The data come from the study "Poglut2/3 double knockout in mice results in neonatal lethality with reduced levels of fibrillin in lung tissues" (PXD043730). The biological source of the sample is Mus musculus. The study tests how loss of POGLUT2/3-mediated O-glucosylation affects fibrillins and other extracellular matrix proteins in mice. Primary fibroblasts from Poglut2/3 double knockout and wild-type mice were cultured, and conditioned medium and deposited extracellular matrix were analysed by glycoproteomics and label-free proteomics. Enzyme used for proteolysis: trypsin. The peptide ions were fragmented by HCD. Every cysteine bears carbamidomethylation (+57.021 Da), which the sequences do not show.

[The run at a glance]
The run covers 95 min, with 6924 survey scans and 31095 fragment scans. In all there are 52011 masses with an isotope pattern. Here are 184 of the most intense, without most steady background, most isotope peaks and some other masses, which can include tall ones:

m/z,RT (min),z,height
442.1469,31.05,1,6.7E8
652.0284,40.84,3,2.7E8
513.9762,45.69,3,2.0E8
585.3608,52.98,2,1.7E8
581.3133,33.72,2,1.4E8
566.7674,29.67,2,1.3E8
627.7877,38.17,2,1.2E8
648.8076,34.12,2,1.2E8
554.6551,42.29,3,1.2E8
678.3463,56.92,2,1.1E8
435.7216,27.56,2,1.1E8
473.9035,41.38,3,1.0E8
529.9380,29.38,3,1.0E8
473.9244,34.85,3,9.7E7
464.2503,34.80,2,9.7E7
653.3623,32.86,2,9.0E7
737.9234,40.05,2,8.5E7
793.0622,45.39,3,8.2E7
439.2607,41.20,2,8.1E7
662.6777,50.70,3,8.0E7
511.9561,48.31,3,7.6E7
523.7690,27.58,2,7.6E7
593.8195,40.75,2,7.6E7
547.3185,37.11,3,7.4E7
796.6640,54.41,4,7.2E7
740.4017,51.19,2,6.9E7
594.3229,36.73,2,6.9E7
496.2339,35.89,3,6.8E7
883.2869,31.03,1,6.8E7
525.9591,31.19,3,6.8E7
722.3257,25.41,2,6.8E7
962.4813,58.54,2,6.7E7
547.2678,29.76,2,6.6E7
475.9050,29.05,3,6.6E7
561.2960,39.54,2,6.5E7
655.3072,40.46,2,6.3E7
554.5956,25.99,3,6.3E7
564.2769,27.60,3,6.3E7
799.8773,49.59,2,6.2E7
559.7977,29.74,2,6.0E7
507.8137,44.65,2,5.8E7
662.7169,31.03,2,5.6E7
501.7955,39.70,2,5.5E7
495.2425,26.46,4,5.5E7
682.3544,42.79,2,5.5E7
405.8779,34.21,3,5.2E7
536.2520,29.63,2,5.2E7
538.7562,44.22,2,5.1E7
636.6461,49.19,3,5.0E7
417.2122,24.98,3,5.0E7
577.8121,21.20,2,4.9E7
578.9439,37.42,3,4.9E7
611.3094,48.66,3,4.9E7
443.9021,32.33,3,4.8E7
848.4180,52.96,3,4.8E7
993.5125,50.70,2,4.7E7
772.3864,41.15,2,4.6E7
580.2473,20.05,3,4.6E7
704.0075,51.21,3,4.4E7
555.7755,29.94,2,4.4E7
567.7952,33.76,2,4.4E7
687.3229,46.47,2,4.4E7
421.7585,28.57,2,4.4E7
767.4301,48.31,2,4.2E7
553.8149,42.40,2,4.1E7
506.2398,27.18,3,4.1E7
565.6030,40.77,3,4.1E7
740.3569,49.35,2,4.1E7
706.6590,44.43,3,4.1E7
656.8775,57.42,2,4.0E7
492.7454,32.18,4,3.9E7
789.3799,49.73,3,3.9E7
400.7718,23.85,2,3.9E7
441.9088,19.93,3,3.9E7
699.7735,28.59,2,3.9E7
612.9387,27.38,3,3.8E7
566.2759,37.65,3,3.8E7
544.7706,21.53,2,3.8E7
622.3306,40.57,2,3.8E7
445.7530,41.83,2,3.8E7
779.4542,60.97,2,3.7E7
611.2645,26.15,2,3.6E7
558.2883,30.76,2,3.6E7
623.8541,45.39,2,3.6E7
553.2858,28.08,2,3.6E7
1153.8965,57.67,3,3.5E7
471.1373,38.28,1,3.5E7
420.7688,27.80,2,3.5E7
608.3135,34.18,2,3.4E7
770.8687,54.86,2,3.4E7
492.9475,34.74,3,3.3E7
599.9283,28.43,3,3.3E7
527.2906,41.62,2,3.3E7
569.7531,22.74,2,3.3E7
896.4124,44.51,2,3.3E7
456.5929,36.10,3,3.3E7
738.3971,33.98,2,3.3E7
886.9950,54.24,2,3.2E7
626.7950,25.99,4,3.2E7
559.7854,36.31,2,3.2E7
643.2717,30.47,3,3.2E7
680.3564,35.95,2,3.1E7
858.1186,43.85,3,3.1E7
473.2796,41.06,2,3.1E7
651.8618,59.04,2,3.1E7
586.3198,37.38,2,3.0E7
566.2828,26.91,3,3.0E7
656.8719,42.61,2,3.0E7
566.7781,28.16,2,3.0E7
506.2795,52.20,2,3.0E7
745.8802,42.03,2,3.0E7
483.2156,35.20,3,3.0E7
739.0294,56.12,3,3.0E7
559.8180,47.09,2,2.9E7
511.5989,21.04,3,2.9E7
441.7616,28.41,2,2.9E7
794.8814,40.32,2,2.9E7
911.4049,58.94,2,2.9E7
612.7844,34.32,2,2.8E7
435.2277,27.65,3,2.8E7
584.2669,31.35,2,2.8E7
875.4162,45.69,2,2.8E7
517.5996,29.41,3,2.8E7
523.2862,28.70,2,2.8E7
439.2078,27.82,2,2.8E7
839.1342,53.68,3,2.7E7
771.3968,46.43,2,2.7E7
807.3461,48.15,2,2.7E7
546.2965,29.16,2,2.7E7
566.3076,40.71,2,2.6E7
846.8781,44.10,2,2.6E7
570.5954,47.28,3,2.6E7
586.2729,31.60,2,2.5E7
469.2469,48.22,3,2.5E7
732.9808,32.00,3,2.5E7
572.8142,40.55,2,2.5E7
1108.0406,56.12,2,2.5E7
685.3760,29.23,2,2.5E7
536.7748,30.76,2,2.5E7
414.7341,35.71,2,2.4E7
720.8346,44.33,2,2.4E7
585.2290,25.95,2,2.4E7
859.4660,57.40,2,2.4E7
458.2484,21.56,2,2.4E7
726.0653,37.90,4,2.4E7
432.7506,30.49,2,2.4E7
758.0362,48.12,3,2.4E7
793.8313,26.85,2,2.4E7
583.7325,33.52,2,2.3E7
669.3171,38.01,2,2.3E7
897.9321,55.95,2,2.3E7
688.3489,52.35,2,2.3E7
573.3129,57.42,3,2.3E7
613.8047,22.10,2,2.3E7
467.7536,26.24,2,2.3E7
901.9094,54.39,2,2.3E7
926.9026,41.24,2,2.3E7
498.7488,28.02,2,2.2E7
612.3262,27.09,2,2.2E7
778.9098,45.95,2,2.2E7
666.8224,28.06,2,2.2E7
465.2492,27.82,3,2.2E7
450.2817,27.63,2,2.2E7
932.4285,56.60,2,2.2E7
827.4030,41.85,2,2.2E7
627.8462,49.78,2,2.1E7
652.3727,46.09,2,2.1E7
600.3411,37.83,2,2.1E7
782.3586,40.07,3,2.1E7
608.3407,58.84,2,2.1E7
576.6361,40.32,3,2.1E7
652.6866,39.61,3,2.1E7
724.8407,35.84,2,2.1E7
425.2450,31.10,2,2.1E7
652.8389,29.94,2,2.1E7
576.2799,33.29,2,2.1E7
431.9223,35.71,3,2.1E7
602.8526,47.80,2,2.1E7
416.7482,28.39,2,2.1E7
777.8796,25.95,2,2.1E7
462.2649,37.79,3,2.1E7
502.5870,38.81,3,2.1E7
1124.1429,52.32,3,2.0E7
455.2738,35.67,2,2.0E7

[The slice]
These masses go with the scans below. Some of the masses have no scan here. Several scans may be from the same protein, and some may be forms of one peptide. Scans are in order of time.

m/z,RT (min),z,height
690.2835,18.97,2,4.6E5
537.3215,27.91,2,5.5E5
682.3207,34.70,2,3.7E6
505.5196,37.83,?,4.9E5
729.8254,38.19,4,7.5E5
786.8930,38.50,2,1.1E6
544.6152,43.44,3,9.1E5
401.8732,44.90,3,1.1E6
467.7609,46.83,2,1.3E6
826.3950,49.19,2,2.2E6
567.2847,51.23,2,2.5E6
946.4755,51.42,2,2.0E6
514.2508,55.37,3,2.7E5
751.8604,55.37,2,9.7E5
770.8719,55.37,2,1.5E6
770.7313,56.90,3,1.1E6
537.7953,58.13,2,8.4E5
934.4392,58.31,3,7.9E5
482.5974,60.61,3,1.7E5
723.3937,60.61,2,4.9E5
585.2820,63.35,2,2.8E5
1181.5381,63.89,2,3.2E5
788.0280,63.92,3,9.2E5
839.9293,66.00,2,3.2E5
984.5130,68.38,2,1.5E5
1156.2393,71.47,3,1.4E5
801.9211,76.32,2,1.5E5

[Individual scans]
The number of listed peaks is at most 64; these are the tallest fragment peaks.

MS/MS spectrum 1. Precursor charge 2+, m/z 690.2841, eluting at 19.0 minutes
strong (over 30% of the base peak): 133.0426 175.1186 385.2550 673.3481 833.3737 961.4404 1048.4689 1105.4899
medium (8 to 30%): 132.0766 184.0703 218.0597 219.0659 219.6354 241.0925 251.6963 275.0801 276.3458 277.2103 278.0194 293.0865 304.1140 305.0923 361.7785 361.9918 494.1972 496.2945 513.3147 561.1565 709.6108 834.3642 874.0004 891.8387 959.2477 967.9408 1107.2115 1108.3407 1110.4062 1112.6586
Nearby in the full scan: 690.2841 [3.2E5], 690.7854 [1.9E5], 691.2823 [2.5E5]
Peptide matches:
1. GGCGSQCCQPIR: 99%
Source protein: Slit homolog 3 protein (Slit3, Q9WVB4)
Explained peaks: imm C(cam) 133.0426, y1 175.1186, int GC 218.0597, b3 275.0801, int CGS 305.0923, y3 385.2550, y4-17 496.2945, y4 513.3147, y5 673.3481, y6 833.3737, y7 961.4404, y8 1048.4689, y9 1105.4899

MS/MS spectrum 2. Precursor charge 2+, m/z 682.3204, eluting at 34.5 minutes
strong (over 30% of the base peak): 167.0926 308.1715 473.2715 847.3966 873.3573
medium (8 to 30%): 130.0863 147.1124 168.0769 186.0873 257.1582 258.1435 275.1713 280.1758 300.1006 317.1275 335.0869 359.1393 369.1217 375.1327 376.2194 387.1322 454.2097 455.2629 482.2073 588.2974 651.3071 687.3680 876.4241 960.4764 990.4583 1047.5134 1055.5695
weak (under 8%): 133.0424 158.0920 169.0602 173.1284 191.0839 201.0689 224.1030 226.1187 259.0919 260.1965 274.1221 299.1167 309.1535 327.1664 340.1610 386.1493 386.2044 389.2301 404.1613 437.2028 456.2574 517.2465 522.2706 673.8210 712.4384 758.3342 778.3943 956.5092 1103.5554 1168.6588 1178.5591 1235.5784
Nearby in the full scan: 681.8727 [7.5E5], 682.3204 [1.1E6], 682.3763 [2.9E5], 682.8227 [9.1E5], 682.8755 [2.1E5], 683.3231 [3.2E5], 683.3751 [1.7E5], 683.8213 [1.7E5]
Peptide matches:
1. QGMSLCVDPTQK: 99%
Source protein: C-C motif chemokine 8 (Ccl8, Q9Z121)
Explained peaks: y1-17 130.0863, imm C(cam) 133.0424, y1 147.1124, a2 158.0920, b2-18 168.0769, b2-17 169.0602, b2 186.0873, y2-18 257.1582, y2-17 258.1435, int LC 274.1221, y2 275.1713, b3-18 299.1167, b3-17 300.1006, int PTQ-18 309.1535, b3 317.1275, int PTQ 327.1664, int CVD 375.1327, y3 376.2194, b4-18 386.1493, b4-17 387.1322, b4 404.1613, y4-18 455.2629, y4 473.2715, b5 517.2465, y5 588.2974, y6 687.3680, b7-18 758.3342, y7 847.3966, b8-18 873.3573, y8 960.4764, y9 1047.5134, y10 1178.5591, y11 1235.5784

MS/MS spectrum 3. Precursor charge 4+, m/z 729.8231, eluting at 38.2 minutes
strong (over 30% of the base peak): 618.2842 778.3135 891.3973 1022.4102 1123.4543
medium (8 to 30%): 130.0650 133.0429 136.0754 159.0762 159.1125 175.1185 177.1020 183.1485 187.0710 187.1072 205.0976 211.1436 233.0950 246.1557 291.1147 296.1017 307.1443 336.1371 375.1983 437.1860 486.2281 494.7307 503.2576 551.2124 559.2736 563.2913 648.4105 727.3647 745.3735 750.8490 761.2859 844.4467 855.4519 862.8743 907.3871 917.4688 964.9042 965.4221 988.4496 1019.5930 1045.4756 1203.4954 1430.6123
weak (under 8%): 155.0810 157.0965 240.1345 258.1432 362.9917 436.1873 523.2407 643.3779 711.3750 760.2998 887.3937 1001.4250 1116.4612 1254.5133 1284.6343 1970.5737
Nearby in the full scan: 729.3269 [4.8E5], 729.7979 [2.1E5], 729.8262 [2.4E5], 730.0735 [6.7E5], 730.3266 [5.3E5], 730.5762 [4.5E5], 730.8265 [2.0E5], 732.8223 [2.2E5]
Peptide matches:
1. SVEKDSVVCECHPGWTGPLCDQEAR: 99%
Source protein: Slit homolog 3 protein (Slit3, Q9WVB4)
Explained peaks: imm C(cam) 133.0429, int PG 155.0810, int TG 159.0762, a2 159.1125, y1 175.1185, int PL-28 183.1485, b2 187.1072, int PL 211.1436, int EK-18 240.1345, y2 246.1557, int EK 258.1432, y3 375.1983, y4-17 486.2281, y8^2+ 494.7307, y4 503.2576, y9^2+ 523.2407, b5 559.2736, y5 618.2842, b7-18 727.3647, b7 745.3735, y6-18 760.2998, y6-17 761.2859, y6 778.3135, b8 844.4467, y7 891.3973, b17^2+ 964.9042, y8 988.4496, y9 1045.4756, b12 1430.6123

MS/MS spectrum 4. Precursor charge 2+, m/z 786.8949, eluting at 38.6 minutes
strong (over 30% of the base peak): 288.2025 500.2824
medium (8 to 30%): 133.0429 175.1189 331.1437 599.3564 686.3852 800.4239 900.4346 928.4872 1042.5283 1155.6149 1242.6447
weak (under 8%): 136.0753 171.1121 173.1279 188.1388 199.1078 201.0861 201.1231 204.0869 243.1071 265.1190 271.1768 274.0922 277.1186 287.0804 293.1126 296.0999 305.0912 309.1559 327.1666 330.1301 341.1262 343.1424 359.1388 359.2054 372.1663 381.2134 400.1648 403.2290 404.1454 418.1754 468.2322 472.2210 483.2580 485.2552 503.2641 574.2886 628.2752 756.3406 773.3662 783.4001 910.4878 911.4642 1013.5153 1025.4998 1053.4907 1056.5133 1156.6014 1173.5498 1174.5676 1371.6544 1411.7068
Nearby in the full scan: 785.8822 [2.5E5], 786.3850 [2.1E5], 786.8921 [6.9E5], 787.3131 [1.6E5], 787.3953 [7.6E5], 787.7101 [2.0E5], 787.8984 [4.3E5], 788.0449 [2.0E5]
Peptide matches:
1. LGCSLNQNSVPDIR: 99%
Source protein: Dystroglycan 1 (Dag1, Q62165)
Explained peaks: imm C(cam) 133.0429, b2 171.1121, y1 175.1189, int NQ 243.1071, y2-17 271.1768, int GCS-18 287.0804, y2 288.2025, int GCS 305.0912, b3 331.1437, b4-18 400.1648, y3 403.2290, b4 418.1754, y4-17 483.2580, y4 500.2824, y5 599.3564, b6-17 628.2752, y6 686.3852, b7-17 756.3406, b7 773.3662, y7-17 783.4001, y7 800.4239, y8-17 911.4642, y8 928.4872, y9-17 1025.4998, y9 1042.5283, y10 1155.6149, y11 1242.6447
Likely co-fragmented peptide: SLPTCLPVCGQPSR, charge 2, m/z 786.39; its peaks: b2 201.1231, y3 359.2054, y8 900.4346, y9 1013.5153, y10 1173.5498, y12 1371.6544

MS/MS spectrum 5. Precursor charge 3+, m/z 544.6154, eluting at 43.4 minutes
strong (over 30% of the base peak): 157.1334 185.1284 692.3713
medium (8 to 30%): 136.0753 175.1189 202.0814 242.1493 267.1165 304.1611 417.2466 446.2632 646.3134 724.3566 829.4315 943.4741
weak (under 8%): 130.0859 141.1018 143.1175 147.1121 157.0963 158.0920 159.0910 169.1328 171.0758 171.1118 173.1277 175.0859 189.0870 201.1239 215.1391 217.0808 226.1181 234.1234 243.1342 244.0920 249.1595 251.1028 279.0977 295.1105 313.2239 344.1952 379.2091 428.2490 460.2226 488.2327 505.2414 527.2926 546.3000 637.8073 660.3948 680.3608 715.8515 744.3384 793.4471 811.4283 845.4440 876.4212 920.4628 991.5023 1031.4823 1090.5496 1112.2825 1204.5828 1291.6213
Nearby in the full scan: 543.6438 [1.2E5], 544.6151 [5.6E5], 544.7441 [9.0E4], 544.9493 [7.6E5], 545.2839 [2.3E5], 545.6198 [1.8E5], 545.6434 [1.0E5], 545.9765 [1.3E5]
Peptide matches:
1. ALGVSNFNHFQIER: 99%
Source protein: Aldose reductase-related protein 2 (Akr1b8, P45377)
Explained peaks: int LG-28 143.1175, int GV 157.0963, a2 157.1334, y1-17 158.0920, int LG 171.1118, y1 175.1189, b2 185.1284, int SN 202.0814, int IE-28 215.1391, b3 242.1493, int IE 243.1342, y2 304.1611, y3 417.2466, b5 428.2490, y4-18 527.2926, y10^2+ 646.3134, y5 692.3713, y12-17^2+ 715.8515, y12^2+ 724.3566, y6-18 811.4283, y6 829.4315, y7 943.4741, y8 1090.5496, y9 1204.5828, y10 1291.6213

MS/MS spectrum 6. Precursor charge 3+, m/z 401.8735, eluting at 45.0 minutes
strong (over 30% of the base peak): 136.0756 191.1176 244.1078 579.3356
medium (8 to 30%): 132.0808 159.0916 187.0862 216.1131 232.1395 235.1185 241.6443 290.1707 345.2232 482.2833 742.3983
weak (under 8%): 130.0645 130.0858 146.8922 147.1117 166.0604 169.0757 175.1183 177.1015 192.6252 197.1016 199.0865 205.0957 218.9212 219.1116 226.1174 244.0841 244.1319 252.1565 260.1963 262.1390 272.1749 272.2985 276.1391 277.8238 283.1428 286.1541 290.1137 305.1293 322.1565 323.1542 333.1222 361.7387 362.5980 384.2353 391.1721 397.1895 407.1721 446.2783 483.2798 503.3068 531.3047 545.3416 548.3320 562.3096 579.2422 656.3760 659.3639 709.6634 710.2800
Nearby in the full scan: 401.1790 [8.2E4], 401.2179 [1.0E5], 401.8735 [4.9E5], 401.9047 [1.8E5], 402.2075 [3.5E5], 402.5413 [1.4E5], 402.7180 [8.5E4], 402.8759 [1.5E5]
Peptide matches:
1. AFGWYPHLGR: 99%
Source protein: Lactadherin (Mfge8, P21956)
Explained peaks: imm Y 136.0756, imm W 159.0916, y1 175.1183, int FG-28 177.1015, a2 191.1176, int FG 205.0957, int GW-28 216.1131, b2 219.1116, y2 232.1395, int PH 235.1185, y4^2+ 241.6443, int GW 244.1078, y5^2+ 290.1707, y3 345.2232, int FGW 391.1721, int GWY 407.1721, y4 482.2833, y5-17 562.3096, y5 579.3356, y6 742.3983

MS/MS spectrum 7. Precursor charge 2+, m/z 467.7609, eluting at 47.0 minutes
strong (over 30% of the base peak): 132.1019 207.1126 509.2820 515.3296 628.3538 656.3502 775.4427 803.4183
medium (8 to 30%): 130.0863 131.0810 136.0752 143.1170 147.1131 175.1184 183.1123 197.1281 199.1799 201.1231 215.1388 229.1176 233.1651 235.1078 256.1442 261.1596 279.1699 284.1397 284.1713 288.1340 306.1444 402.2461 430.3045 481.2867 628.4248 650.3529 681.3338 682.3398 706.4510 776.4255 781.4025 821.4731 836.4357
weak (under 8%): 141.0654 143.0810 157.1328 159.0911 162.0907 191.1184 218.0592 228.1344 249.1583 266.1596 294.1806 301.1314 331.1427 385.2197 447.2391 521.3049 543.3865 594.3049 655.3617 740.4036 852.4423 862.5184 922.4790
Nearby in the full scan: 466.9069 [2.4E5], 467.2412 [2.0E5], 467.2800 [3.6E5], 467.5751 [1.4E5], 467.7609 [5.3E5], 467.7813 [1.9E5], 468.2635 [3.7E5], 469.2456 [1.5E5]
Peptide matches:
1. FSANIINR: 60%
2. other: 40%
Source protein: Glutamate receptor ionotropic, kainate 3 (Grik3, B1AS29), if the peptide is right
Explained peaks: y1 175.1184, a2 207.1126, b2 235.1078, b3-18 288.1340, b3 306.1444, y3-17 385.2197, y3 402.2461, y4 515.3296

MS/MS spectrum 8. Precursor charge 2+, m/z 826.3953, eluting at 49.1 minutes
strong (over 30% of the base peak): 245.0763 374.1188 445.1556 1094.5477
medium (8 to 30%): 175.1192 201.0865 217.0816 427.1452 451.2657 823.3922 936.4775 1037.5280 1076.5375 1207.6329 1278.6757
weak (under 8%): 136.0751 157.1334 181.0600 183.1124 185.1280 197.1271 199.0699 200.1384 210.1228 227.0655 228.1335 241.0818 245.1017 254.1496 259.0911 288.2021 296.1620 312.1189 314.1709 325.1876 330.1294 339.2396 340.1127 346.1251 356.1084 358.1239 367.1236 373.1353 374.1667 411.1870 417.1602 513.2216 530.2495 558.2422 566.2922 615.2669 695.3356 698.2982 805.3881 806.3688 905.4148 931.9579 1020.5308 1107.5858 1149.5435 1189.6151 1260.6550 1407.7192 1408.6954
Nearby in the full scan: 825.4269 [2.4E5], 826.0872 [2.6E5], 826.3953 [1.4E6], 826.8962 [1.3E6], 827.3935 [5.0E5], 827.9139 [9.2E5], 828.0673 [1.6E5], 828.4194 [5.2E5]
Peptide matches:
1. DEEAIGTIQEDYLR: 99%
Source protein: a variant or close relative of Myosin regulatory light polypeptide 9 (Myl9, Q9CQ19)
Explained peaks: imm Y 136.0751, int AI-28 157.1334, y1 175.1192, int AI 185.1280, int EA 201.0865, a2 217.0816, b2-18 227.0655, int EE-18 241.0818, b2 245.0763, int EE 259.0911, y2 288.2021, int EAI-18 296.1620, int EEA-18 312.1189, int EAI 314.1709, int EEA 330.1294, a3 346.1251, b3-18 356.1084, int QED 373.1353, b3 374.1188, a4 417.1602, b4-18 427.1452, b4 445.1556, y3 451.2657, a5 530.2495, b5 558.2422, y4 566.2922, b6 615.2669, y5 695.3356, b7-18 698.2982, y6-18 805.3881, y6-17 806.3688, y6 823.3922, y7 936.4775, y8 1037.5280, y9-18 1076.5375, y9 1094.5477, y10-18 1189.6151, y10 1207.6329, y11-18 1260.6550, y11 1278.6757, y12 1407.7192

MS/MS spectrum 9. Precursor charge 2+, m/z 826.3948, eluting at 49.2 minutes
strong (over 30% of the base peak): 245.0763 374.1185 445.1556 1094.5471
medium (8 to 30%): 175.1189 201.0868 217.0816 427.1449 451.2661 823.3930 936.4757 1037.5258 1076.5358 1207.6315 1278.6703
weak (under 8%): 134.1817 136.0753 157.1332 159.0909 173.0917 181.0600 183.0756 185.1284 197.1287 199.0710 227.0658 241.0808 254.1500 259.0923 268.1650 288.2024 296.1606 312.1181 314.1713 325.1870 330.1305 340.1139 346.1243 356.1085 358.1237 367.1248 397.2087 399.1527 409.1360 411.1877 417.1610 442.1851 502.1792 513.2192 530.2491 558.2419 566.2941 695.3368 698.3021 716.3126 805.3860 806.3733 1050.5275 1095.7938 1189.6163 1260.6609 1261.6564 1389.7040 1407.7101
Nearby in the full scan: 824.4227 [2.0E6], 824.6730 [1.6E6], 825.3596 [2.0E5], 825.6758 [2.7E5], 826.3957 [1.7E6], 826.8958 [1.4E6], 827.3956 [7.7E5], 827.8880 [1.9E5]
The same precursor as scan 8 and at about the same time. The peaks in common include that scan's y5, y6, y7, y8, y9, y10, y11 and y12.
Peptide matches:
1. DEEAIGTIQEDYLR: 99%
Source protein: a variant or close relative of Myosin regulatory light polypeptide 9 (Myl9, Q9CQ19)
Explained peaks: imm Y 136.0753, int AI-28 157.1332, int EA-28 173.0917, y1 175.1189, int EA-18 183.0756, int AI 185.1284, int EA 201.0868, a2 217.0816, b2-18 227.0658, int EE-18 241.0808, b2 245.0763, int EE 259.0923, y2 288.2024, int EAI-18 296.1606, int EEA-18 312.1181, int EAI 314.1713, int EEA 330.1305, a3 346.1243, b3-18 356.1085, b3 374.1185, a4 417.1610, b4-18 427.1449, b4 445.1556, y3 451.2661, a5 530.2491, b5 558.2419, y4 566.2941, y5 695.3368, b7-18 698.3021, b7 716.3126, y6-18 805.3860, y6-17 806.3733, y6 823.3930, y7 936.4757, y8 1037.5258, y9-18 1076.5358, y9 1094.5471, y10-18 1189.6163, y10 1207.6315, y11-18 1260.6609, y11-18 iso1 1261.6564, y11 1278.6703, y12-18 1389.7040, y12 1407.7101

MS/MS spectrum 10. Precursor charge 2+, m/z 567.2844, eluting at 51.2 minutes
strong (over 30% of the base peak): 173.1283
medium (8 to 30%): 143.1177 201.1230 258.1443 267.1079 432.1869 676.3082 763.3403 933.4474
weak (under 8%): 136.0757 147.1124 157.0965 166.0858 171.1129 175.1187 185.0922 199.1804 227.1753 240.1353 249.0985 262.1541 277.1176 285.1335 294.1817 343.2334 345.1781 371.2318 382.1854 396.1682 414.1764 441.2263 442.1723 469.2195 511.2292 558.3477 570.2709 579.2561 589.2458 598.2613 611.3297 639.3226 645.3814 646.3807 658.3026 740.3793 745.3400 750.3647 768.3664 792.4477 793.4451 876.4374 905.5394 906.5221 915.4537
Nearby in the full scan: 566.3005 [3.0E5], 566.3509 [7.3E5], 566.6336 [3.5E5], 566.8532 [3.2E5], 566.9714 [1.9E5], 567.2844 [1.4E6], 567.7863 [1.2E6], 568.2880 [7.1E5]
Peptide matches:
1. SLGISPFHEF: 99%
Source protein: Transthyretin (TTR, O46375, Bos taurus), a common contaminant
Explained peaks: int LG-28 143.1177, int SP-28 157.0965, y1 166.0858, int LG 171.1129, a2 173.1283, int SP 185.0922, b2 201.1230, b3-18 240.1353, int HE-18 249.0985, b3 258.1443, int HE 267.1079, y2-18 277.1176, int FH 285.1335, a4 343.2334, b4 371.2318, int PFH 382.1854, y3-18 414.1764, y3 432.1869, int SPFH 469.2195, int PFHE 511.2292, y4 579.2561, y5-18 658.3026, y5 676.3082, y6 763.3403, y8 933.4474

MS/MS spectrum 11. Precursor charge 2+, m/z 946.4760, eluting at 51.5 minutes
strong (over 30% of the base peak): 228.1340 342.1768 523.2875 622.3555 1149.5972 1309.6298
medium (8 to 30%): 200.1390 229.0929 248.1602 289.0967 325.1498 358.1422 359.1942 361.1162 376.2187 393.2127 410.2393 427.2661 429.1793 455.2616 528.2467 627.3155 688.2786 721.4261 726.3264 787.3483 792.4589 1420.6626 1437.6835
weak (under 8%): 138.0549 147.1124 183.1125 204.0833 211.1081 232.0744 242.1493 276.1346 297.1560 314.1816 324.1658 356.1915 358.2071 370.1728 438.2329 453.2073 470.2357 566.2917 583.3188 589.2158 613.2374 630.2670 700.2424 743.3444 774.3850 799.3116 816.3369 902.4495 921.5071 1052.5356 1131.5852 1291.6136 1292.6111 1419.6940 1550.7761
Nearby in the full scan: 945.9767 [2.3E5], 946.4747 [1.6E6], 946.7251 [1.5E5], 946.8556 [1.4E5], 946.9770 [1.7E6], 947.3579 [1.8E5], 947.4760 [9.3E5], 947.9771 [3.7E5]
Peptide matches:
1. INNIQCPMEAVVFQTK: 99%
Source protein: C-C motif chemokine 8 (Ccl8, Q9Z121)
Explained peaks: y1 147.1124, a2 200.1390, b2-17 211.1081, b2 228.1340, int NN 229.0929, int IQ 242.1493, y2 248.1602, int FQ 276.1346, int QC 289.0967, a3 314.1816, b3-18 324.1658, b3-17 325.1498, b3 342.1768, int NIQ 356.1915, int PME 358.1422, y3-18 358.2071, y3-17 359.1942, y3 376.2187, a4 427.2661, int PMEA 429.1793, b4-17 438.2329, b4 455.2616, int NNIQ 470.2357, y4 523.2875, int PMEAV 528.2467, b5-17 566.2917, b5 583.3188, y5 622.3555, int PMEAVV 627.3155, y6 721.4261, b6-17 726.3264, b6 743.3444, y7 792.4589, y8 921.5071, y9 1052.5356, y10-18 1131.5852, y10 1149.5972, y11-18 1291.6136, y11-17 1292.6111, y11 1309.6298, y12-17 1420.6626, y12 1437.6835, y13 1550.7761

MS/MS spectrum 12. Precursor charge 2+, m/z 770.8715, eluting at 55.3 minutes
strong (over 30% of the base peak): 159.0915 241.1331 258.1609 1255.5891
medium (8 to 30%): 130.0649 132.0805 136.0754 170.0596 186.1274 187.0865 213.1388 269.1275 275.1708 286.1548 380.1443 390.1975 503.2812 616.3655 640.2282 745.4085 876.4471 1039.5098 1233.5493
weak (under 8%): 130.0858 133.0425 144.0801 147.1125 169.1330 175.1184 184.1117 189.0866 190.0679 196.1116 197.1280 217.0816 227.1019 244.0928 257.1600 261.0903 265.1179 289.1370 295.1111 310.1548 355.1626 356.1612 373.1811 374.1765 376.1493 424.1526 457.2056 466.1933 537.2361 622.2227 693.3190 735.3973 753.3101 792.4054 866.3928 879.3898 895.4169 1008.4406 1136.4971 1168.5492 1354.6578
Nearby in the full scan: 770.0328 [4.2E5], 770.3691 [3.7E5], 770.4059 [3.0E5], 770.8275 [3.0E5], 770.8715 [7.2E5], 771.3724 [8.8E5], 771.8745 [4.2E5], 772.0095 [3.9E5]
Peptide matches:
1. WVSEYMEILDQK: 99%
Source protein: C-C motif chemokine 8 (Ccl8, Q9Z121)
Explained peaks: y1-17 130.0858, imm Y 136.0754, y1 147.1125, imm W 159.0915, int SE-28 189.0866, int SE 217.0816, int DQ 244.0928, y2-18 257.1600, a2 258.1609, int ME 261.0903, y2 275.1708, b2 286.1548, int YM 295.1111, int MEI-18 356.1612, int MEI 374.1765, int SEY 380.1443, y3 390.1975, int EYM 424.1526, y4 503.2812, int YMEI 537.2361, y5 616.3655, y6 745.4085, y7 876.4471, y8 1039.5098, y9 1168.5492, y10 1255.5891, y11 1354.6578

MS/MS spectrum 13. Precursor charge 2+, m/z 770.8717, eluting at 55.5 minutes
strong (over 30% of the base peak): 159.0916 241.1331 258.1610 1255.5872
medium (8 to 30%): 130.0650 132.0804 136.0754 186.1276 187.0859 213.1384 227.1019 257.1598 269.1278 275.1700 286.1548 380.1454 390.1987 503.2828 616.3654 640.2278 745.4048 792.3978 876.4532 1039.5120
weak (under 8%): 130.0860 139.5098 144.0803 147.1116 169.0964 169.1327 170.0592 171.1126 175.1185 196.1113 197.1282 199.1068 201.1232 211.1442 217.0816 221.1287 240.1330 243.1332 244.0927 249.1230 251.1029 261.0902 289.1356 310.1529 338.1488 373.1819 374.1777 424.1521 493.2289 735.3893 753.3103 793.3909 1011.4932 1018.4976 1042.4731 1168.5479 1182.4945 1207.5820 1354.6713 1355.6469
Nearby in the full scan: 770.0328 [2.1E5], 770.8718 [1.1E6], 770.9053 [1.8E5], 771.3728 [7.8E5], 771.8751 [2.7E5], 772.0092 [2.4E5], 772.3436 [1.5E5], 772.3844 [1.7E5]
The same precursor as scan 12 and at about the same time. The peaks in common include that scan's y4, y5, y6, y7, y8, y9, y10 and y11.
Peptide matches:
1. WVSEYMEILDQK: 99%
Source protein: C-C motif chemokine 8 (Ccl8, Q9Z121)
Explained peaks: y1-17 130.0860, imm Y 136.0754, y1 147.1116, imm W 159.0916, int SE 217.0816, int EI 243.1332, int DQ 244.0927, y2-18 257.1598, a2 258.1610, int ME 261.0902, y2 275.1700, b2 286.1548, b3 373.1819, int SEY 380.1454, y3 390.1987, int EYM 424.1521, y4 503.2828, y5 616.3654, y6 745.4048, y7 876.4532, y8 1039.5120, y9 1168.5479, y10 1255.5872, y11 1354.6713

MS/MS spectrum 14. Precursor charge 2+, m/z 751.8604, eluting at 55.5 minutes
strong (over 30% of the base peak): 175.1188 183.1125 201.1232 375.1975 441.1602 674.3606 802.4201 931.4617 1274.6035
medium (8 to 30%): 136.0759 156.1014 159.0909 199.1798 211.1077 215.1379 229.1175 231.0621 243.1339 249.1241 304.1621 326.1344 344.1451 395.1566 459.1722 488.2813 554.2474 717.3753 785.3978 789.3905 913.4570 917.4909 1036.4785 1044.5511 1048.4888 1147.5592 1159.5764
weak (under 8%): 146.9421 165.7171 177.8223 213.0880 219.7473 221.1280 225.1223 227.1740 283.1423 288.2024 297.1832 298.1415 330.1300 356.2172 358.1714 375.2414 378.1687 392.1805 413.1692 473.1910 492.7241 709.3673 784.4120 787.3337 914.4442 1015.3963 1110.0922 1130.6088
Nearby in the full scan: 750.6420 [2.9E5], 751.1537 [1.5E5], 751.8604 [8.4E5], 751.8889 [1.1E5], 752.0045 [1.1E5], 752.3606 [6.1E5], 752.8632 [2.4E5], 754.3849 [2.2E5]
Peptide matches:
1. EVDDLEQWIAER: 99%
Source protein: Spectrin beta chain, non-erythrocytic 1 (Sptbn1, Q62261)
Explained peaks: imm W 159.0909, y1 175.1188, a2 201.1232, b2-18 211.1077, int LE-28 215.1379, int LE-18 225.1223, b2 229.1175, int DD 231.0621, int LE 243.1339, y2 304.1621, b3-18 326.1344, int VDD 330.1300, b3 344.1451, y3-17 358.1714, y3 375.1975, b4-18 441.1602, b4 459.1722, int DDLE 473.1910, y4 488.2813, b5-18 554.2474, y5 674.3606, y6-18 784.4120, y6-17 785.3978, y6 802.4201, y7-18 913.4570, y7-17 914.4442, y7 931.4617, y8 1044.5511, y9 1159.5764, y10 1274.6035

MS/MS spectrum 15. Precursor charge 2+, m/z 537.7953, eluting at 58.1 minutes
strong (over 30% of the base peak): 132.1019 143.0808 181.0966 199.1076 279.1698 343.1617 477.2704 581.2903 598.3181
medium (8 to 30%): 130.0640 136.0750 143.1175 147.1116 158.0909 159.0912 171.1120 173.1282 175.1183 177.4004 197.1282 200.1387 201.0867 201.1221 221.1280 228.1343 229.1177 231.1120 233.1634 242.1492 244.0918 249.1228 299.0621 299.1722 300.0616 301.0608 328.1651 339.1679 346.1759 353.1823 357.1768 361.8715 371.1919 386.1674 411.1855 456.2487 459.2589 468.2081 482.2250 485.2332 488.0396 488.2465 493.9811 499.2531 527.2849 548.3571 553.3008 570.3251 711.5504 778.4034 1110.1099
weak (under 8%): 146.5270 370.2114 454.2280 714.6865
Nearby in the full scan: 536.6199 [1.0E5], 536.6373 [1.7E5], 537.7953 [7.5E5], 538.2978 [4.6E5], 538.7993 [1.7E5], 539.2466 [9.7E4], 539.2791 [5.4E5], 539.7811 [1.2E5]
Peptide matches:
1. AAVENLPTFL: 99%
Source protein: Importin subunit beta-1 (Kpnb1, P70168)
Explained peaks: y1 132.1019, b2 143.0808, b3 242.1492, y2 279.1698, int PTF-18 328.1651, int ENL-18 339.1679, int VEN 343.1617, int PTF 346.1759, b4-18 353.1823, int ENL 357.1768, b4 371.1919, int ENLP 454.2280, y4-18 459.2589, b5-17 468.2081, y4 477.2704, b5 485.2332, a6 570.3251, b6-17 581.2903, b6 598.3181, b8-18 778.4034

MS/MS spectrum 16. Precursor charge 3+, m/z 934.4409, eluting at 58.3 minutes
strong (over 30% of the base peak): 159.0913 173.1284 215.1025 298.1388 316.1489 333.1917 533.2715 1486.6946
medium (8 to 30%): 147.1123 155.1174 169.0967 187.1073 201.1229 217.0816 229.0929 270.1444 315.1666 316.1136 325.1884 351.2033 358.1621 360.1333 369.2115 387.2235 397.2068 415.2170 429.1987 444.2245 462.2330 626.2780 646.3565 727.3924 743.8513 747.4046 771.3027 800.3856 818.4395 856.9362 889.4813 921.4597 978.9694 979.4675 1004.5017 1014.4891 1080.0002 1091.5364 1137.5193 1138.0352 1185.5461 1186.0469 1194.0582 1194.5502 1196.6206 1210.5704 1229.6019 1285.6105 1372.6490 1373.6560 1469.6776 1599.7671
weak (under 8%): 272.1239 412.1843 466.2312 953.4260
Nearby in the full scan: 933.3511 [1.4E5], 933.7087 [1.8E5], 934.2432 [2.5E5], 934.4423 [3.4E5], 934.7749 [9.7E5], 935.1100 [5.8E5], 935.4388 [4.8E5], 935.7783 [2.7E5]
Peptide matches:
1. VDTVNNMADELINSGHSDAATIAEWK: 99%
Source protein: Spectrin beta chain, non-erythrocytic 1 (Sptbn1, Q62261)
Explained peaks: y1 147.1123, imm W 159.0913, int TV-28 173.1284, a2 187.1073, int TV 201.1229, b2 215.1025, int DT 217.0816, int NN 229.0929, b3-18 298.1388, y5-17^2+ 315.1666, int ADE 316.1136, b3 316.1489, y2 333.1917, int DEL 358.1621, int NNM 360.1333, a4 387.2235, b4-18 397.2068, b4 415.2170, int ADEL 429.1987, y3-18 444.2245, y3 462.2330, y4 533.2715, b6-17 626.2780, y5 646.3565, y14^2+ 743.8513, y6 747.4046, y15^2+ 800.3856, y7 818.4395, y16^2+ 856.9362, y8 889.4813, y17^2+ 921.4597, y18^2+ 978.9694, y18^2+ iso1 979.4675, y9 1004.5017, y19^2+ 1014.4891, y20^2+ 1080.0002, y10 1091.5364, y22-17^2+ 1185.5461, y22-17^2+ iso1 1186.0469, y22^2+ 1194.0582, y22^2+ iso1 1194.5502, y11-18 1210.5704, y12 1285.6105, y13 1372.6490, y13 iso1 1373.6560, y14-17 1469.6776, y14 1486.6946, y15 1599.7671

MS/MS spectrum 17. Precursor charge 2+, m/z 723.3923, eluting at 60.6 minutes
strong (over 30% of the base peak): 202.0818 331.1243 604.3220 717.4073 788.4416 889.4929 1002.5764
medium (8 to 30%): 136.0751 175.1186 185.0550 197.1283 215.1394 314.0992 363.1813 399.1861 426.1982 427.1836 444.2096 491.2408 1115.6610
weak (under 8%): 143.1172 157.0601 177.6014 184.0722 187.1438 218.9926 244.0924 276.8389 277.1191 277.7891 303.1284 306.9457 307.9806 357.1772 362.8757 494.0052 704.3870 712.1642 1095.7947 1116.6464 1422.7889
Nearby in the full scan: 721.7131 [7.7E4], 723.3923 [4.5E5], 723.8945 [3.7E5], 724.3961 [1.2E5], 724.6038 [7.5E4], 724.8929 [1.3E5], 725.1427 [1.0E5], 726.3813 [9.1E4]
Peptide matches:
1. SNEILTAIIQGMR: 99%
Source protein: Importin subunit beta-1 (Kpnb1, P70168)
Explained peaks: y1 175.1186, b2-18 184.0722, b2-17 185.0550, int LT-28 187.1438, int LT-18 197.1283, b2 202.0818, int LT 215.1394, int NE 244.0924, a3 303.1284, b3-17 314.0992, b3 331.1243, int NEI 357.1772, y3 363.1813, b4-18 426.1982, b4-17 427.1836, b4 444.2096, y4 491.2408, y5 604.3220, y6 717.4073, y7 788.4416, y8 889.4929, y9 1002.5764, y10 1115.6610

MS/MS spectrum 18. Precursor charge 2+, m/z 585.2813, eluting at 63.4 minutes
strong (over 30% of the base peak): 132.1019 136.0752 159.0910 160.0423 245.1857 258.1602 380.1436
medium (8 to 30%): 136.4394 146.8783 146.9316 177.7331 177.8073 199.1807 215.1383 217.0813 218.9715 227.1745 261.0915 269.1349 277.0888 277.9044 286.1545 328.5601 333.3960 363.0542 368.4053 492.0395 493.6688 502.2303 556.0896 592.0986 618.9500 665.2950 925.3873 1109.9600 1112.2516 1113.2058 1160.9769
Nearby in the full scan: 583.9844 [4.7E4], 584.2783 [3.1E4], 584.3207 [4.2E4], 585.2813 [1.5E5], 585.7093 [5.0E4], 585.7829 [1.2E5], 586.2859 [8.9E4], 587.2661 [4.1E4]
Compared with scan 12, this peptide measures about 371.18 Da lighter. The peaks in common include scan 12's b2. Shifted by that mass: scan 12's y4 to 132.1019 (y1 here), y5 to 245.1857 (y2 here).
Peptide matches:
1. WVSEYMEIL: 99%
Source protein: C-C motif chemokine 8 (Ccl8, Q9Z121)
Explained peaks: y1 132.1019, imm Y 136.0752, imm W 159.0910, y2-18 227.1745, y2 245.1857, a2 258.1602, b2 286.1545, int SEY 380.1436, b4 502.2303, b5 665.2950, b7 925.3873

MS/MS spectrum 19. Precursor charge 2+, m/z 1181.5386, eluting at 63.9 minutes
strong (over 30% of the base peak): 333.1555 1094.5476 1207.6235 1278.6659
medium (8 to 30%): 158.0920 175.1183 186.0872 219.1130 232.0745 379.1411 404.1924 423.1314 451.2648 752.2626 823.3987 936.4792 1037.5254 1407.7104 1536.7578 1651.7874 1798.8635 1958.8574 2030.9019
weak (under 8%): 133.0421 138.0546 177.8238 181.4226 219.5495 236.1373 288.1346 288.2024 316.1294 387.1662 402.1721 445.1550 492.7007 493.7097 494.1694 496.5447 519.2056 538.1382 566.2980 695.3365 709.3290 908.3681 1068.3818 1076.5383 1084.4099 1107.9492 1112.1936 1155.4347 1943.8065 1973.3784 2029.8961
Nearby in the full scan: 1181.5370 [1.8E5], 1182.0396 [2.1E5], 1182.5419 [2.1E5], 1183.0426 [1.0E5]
Relative to scan 8, the neutral mass is about 710.29 Da heavier. The peaks in common include that scan's y5, y6, y7, y8, y9, y10, y11 and y12. Moved by the same mass: scan 8's b3 to 1084.4099 (b9 here), b4 to 1155.4347 (b10 here).
Peptide matches:
1. NAFACFDEEAIGTIQEDYLR: 99%
Source protein: a variant or close relative of Myosin regulatory light polypeptide 9 (Myl9, Q9CQ19)
Explained peaks: imm C(cam) 133.0421, a2 158.0920, y1 175.1183, b2 186.0872, int AF 219.1130, int AC 232.0745, y2 288.2024, b3-17 316.1294, b3 333.1555, int FAC 379.1411, b4-17 387.1662, b4 404.1924, int CFD 423.1314, int DEEA 445.1550, y3 451.2648, int ACFD 494.1694, y4 566.2980, y5 695.3365, y6 823.3987, y7 936.4792, y8 1037.5254, y9-18 1076.5383, b9 1084.4099, y9 1094.5476, b10 1155.4347, y10 1207.6235, y11 1278.6659, y12 1407.7104, y13 1536.7578, y14 1651.7874, y15 1798.8635, y16 1958.8574, y17 2029.8961, y17 iso1 2030.9019

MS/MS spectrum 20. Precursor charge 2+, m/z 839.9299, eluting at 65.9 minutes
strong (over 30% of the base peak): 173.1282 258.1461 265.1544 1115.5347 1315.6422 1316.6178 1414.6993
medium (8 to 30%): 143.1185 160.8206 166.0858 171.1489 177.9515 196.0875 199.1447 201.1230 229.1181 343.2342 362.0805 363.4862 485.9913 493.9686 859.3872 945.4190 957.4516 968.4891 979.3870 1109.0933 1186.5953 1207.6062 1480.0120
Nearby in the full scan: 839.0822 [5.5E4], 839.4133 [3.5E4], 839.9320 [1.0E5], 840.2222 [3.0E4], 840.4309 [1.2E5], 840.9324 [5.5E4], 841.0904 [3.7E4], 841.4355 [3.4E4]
Against scan 10, this peptide measures about 545.29 Da heavier. Recurring here: that scan's b2, b3 and y1.
Peptide matches:
1. SLGISPFHEFAEVVF: 99%
Source protein: Transthyretin (TTR, O46375, Bos taurus), a common contaminant
Explained peaks: y1 166.0858, int VV-28 171.1489, a2 173.1282, int VV 199.1447, b2 201.1230, int EV 229.1181, b3 258.1461, y2 265.1544, b9 968.4891, b10 1115.5347, b11 1186.5953, b12 1315.6422, b13 1414.6993

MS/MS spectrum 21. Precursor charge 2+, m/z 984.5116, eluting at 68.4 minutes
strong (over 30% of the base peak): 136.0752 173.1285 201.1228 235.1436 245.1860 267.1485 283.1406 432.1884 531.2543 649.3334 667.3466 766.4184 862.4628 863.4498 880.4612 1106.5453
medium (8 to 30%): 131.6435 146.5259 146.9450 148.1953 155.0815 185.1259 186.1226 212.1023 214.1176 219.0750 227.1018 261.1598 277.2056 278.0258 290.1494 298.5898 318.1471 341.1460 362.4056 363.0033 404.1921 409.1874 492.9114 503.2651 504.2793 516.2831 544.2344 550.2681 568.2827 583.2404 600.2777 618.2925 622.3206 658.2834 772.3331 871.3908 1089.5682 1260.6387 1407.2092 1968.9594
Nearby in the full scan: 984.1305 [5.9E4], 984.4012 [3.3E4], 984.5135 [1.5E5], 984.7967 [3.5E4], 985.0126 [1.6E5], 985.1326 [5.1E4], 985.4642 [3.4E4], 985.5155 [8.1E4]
Peptide matches:
1. VYGSFLVNPEPGYNVSLL: 90%
Source protein: Actin-related protein 2/3 complex subunit 2 (Arpc2, Q9CVB6)
Explained peaks: imm Y 136.0752, a2 235.1436, y2 245.1860, int PGY 318.1471, int NPE 341.1460, int PGYN 432.1884, int PGYNV 531.2543, int PGYNVS 618.2925, b6-18 649.3334, int PEPGYN 658.2834, b6 667.3466, b7 766.4184, y8 862.4628, b8 880.4612, b10 1106.5453, b12 1260.6387

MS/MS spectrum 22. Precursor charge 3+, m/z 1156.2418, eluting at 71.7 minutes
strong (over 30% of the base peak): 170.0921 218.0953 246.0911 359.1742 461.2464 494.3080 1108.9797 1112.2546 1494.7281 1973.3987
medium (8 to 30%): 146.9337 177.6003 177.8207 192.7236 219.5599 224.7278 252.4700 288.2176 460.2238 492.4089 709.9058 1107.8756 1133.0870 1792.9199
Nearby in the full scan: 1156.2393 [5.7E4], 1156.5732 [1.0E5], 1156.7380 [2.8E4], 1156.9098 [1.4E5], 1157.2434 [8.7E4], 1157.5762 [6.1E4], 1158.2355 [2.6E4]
Peptide matches: none found

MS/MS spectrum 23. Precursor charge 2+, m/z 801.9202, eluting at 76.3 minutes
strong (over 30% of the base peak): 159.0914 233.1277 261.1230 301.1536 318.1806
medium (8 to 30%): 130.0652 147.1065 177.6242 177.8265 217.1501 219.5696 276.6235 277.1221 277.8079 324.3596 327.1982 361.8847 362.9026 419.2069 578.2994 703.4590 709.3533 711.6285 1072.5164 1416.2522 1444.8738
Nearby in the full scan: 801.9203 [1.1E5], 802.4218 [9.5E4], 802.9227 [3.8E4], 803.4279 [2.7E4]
Peptide matches: none found

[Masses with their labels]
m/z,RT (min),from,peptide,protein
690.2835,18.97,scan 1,GGCGSQCCQPIR,Slit3
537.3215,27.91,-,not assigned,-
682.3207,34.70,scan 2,QGMSLCVDPTQK,Ccl8
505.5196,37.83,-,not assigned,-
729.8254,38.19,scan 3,SVEKDSVVCECHPGWTGPLCDQEAR,Slit3
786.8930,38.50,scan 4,LGCSLNQNSVPDIR,Dag1
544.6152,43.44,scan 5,ALGVSNFNHFQIER,Akr1b8
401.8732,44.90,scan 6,AFGWYPHLGR,Mfge8
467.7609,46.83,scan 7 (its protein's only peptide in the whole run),FSANIINR (uncertain),"Grik3, if the peptide is right (rests on one peptide)"
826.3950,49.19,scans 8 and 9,DEEAIGTIQEDYLR,a variant or close relative of Myl9
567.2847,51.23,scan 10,SLGISPFHEF,"TTR of Bos taurus, a contaminant"
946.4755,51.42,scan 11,INNIQCPMEAVVFQTK,Ccl8
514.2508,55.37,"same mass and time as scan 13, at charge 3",WVSEYMEILDQK,Ccl8
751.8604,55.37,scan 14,EVDDLEQWIAER,Sptbn1
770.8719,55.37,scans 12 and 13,WVSEYMEILDQK,Ccl8
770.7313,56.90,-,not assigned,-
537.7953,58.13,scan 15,AAVENLPTFL,Kpnb1
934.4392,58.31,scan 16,VDTVNNMADELINSGHSDAATIAEWK,Sptbn1
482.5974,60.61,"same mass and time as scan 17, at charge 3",SNEILTAIIQGMR,Kpnb1
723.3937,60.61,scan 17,SNEILTAIIQGMR,Kpnb1
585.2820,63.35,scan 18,WVSEYMEIL,Ccl8
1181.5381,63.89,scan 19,NAFACFDEEAIGTIQEDYLR,a variant or close relative of Myl9
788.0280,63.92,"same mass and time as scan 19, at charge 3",NAFACFDEEAIGTIQEDYLR,a variant or close relative of Myl9
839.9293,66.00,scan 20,SLGISPFHEFAEVVF,"TTR of Bos taurus, a contaminant"
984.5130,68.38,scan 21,VYGSFLVNPEPGYNVSLL,Arpc2
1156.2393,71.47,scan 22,not assigned,-
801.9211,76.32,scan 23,not assigned,-

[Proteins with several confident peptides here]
- Scans 1 and 3: 2 peptides of Slit homolog 3 protein (Slit3, Q9WVB4). These scans cover residues 1345-1369 and 1480-1491 of its 1523 residues.
- Scans 2, 11, 12, 13 and 18: 4 peptides of C-C motif chemokine 8 (Ccl8, Q9Z121). These scans cover residues 52-91 of its 97 residues.
- Scans 8, 9 and 19: 2 peptides of Myosin regulatory light polypeptide 9 (Myl9, Q9CQ19) or of its close relatives.
- Scans 10 and 20: 2 peptides of Transthyretin (TTR, O46375, Bos taurus), a common contaminant. These scans cover residues 101-115 of its 147 residues.
- Scans 14 and 16: 2 peptides of Spectrin beta chain, non-erythrocytic 1 (Sptbn1, Q62261). These scans cover residues 1706-1717 and 1755-1780 of its 2363 residues.
- Scans 15 and 17: 2 peptides of Importin subunit beta-1 (Kpnb1, P70168). These scans cover residues 28-37 and 170-182 of its 876 residues.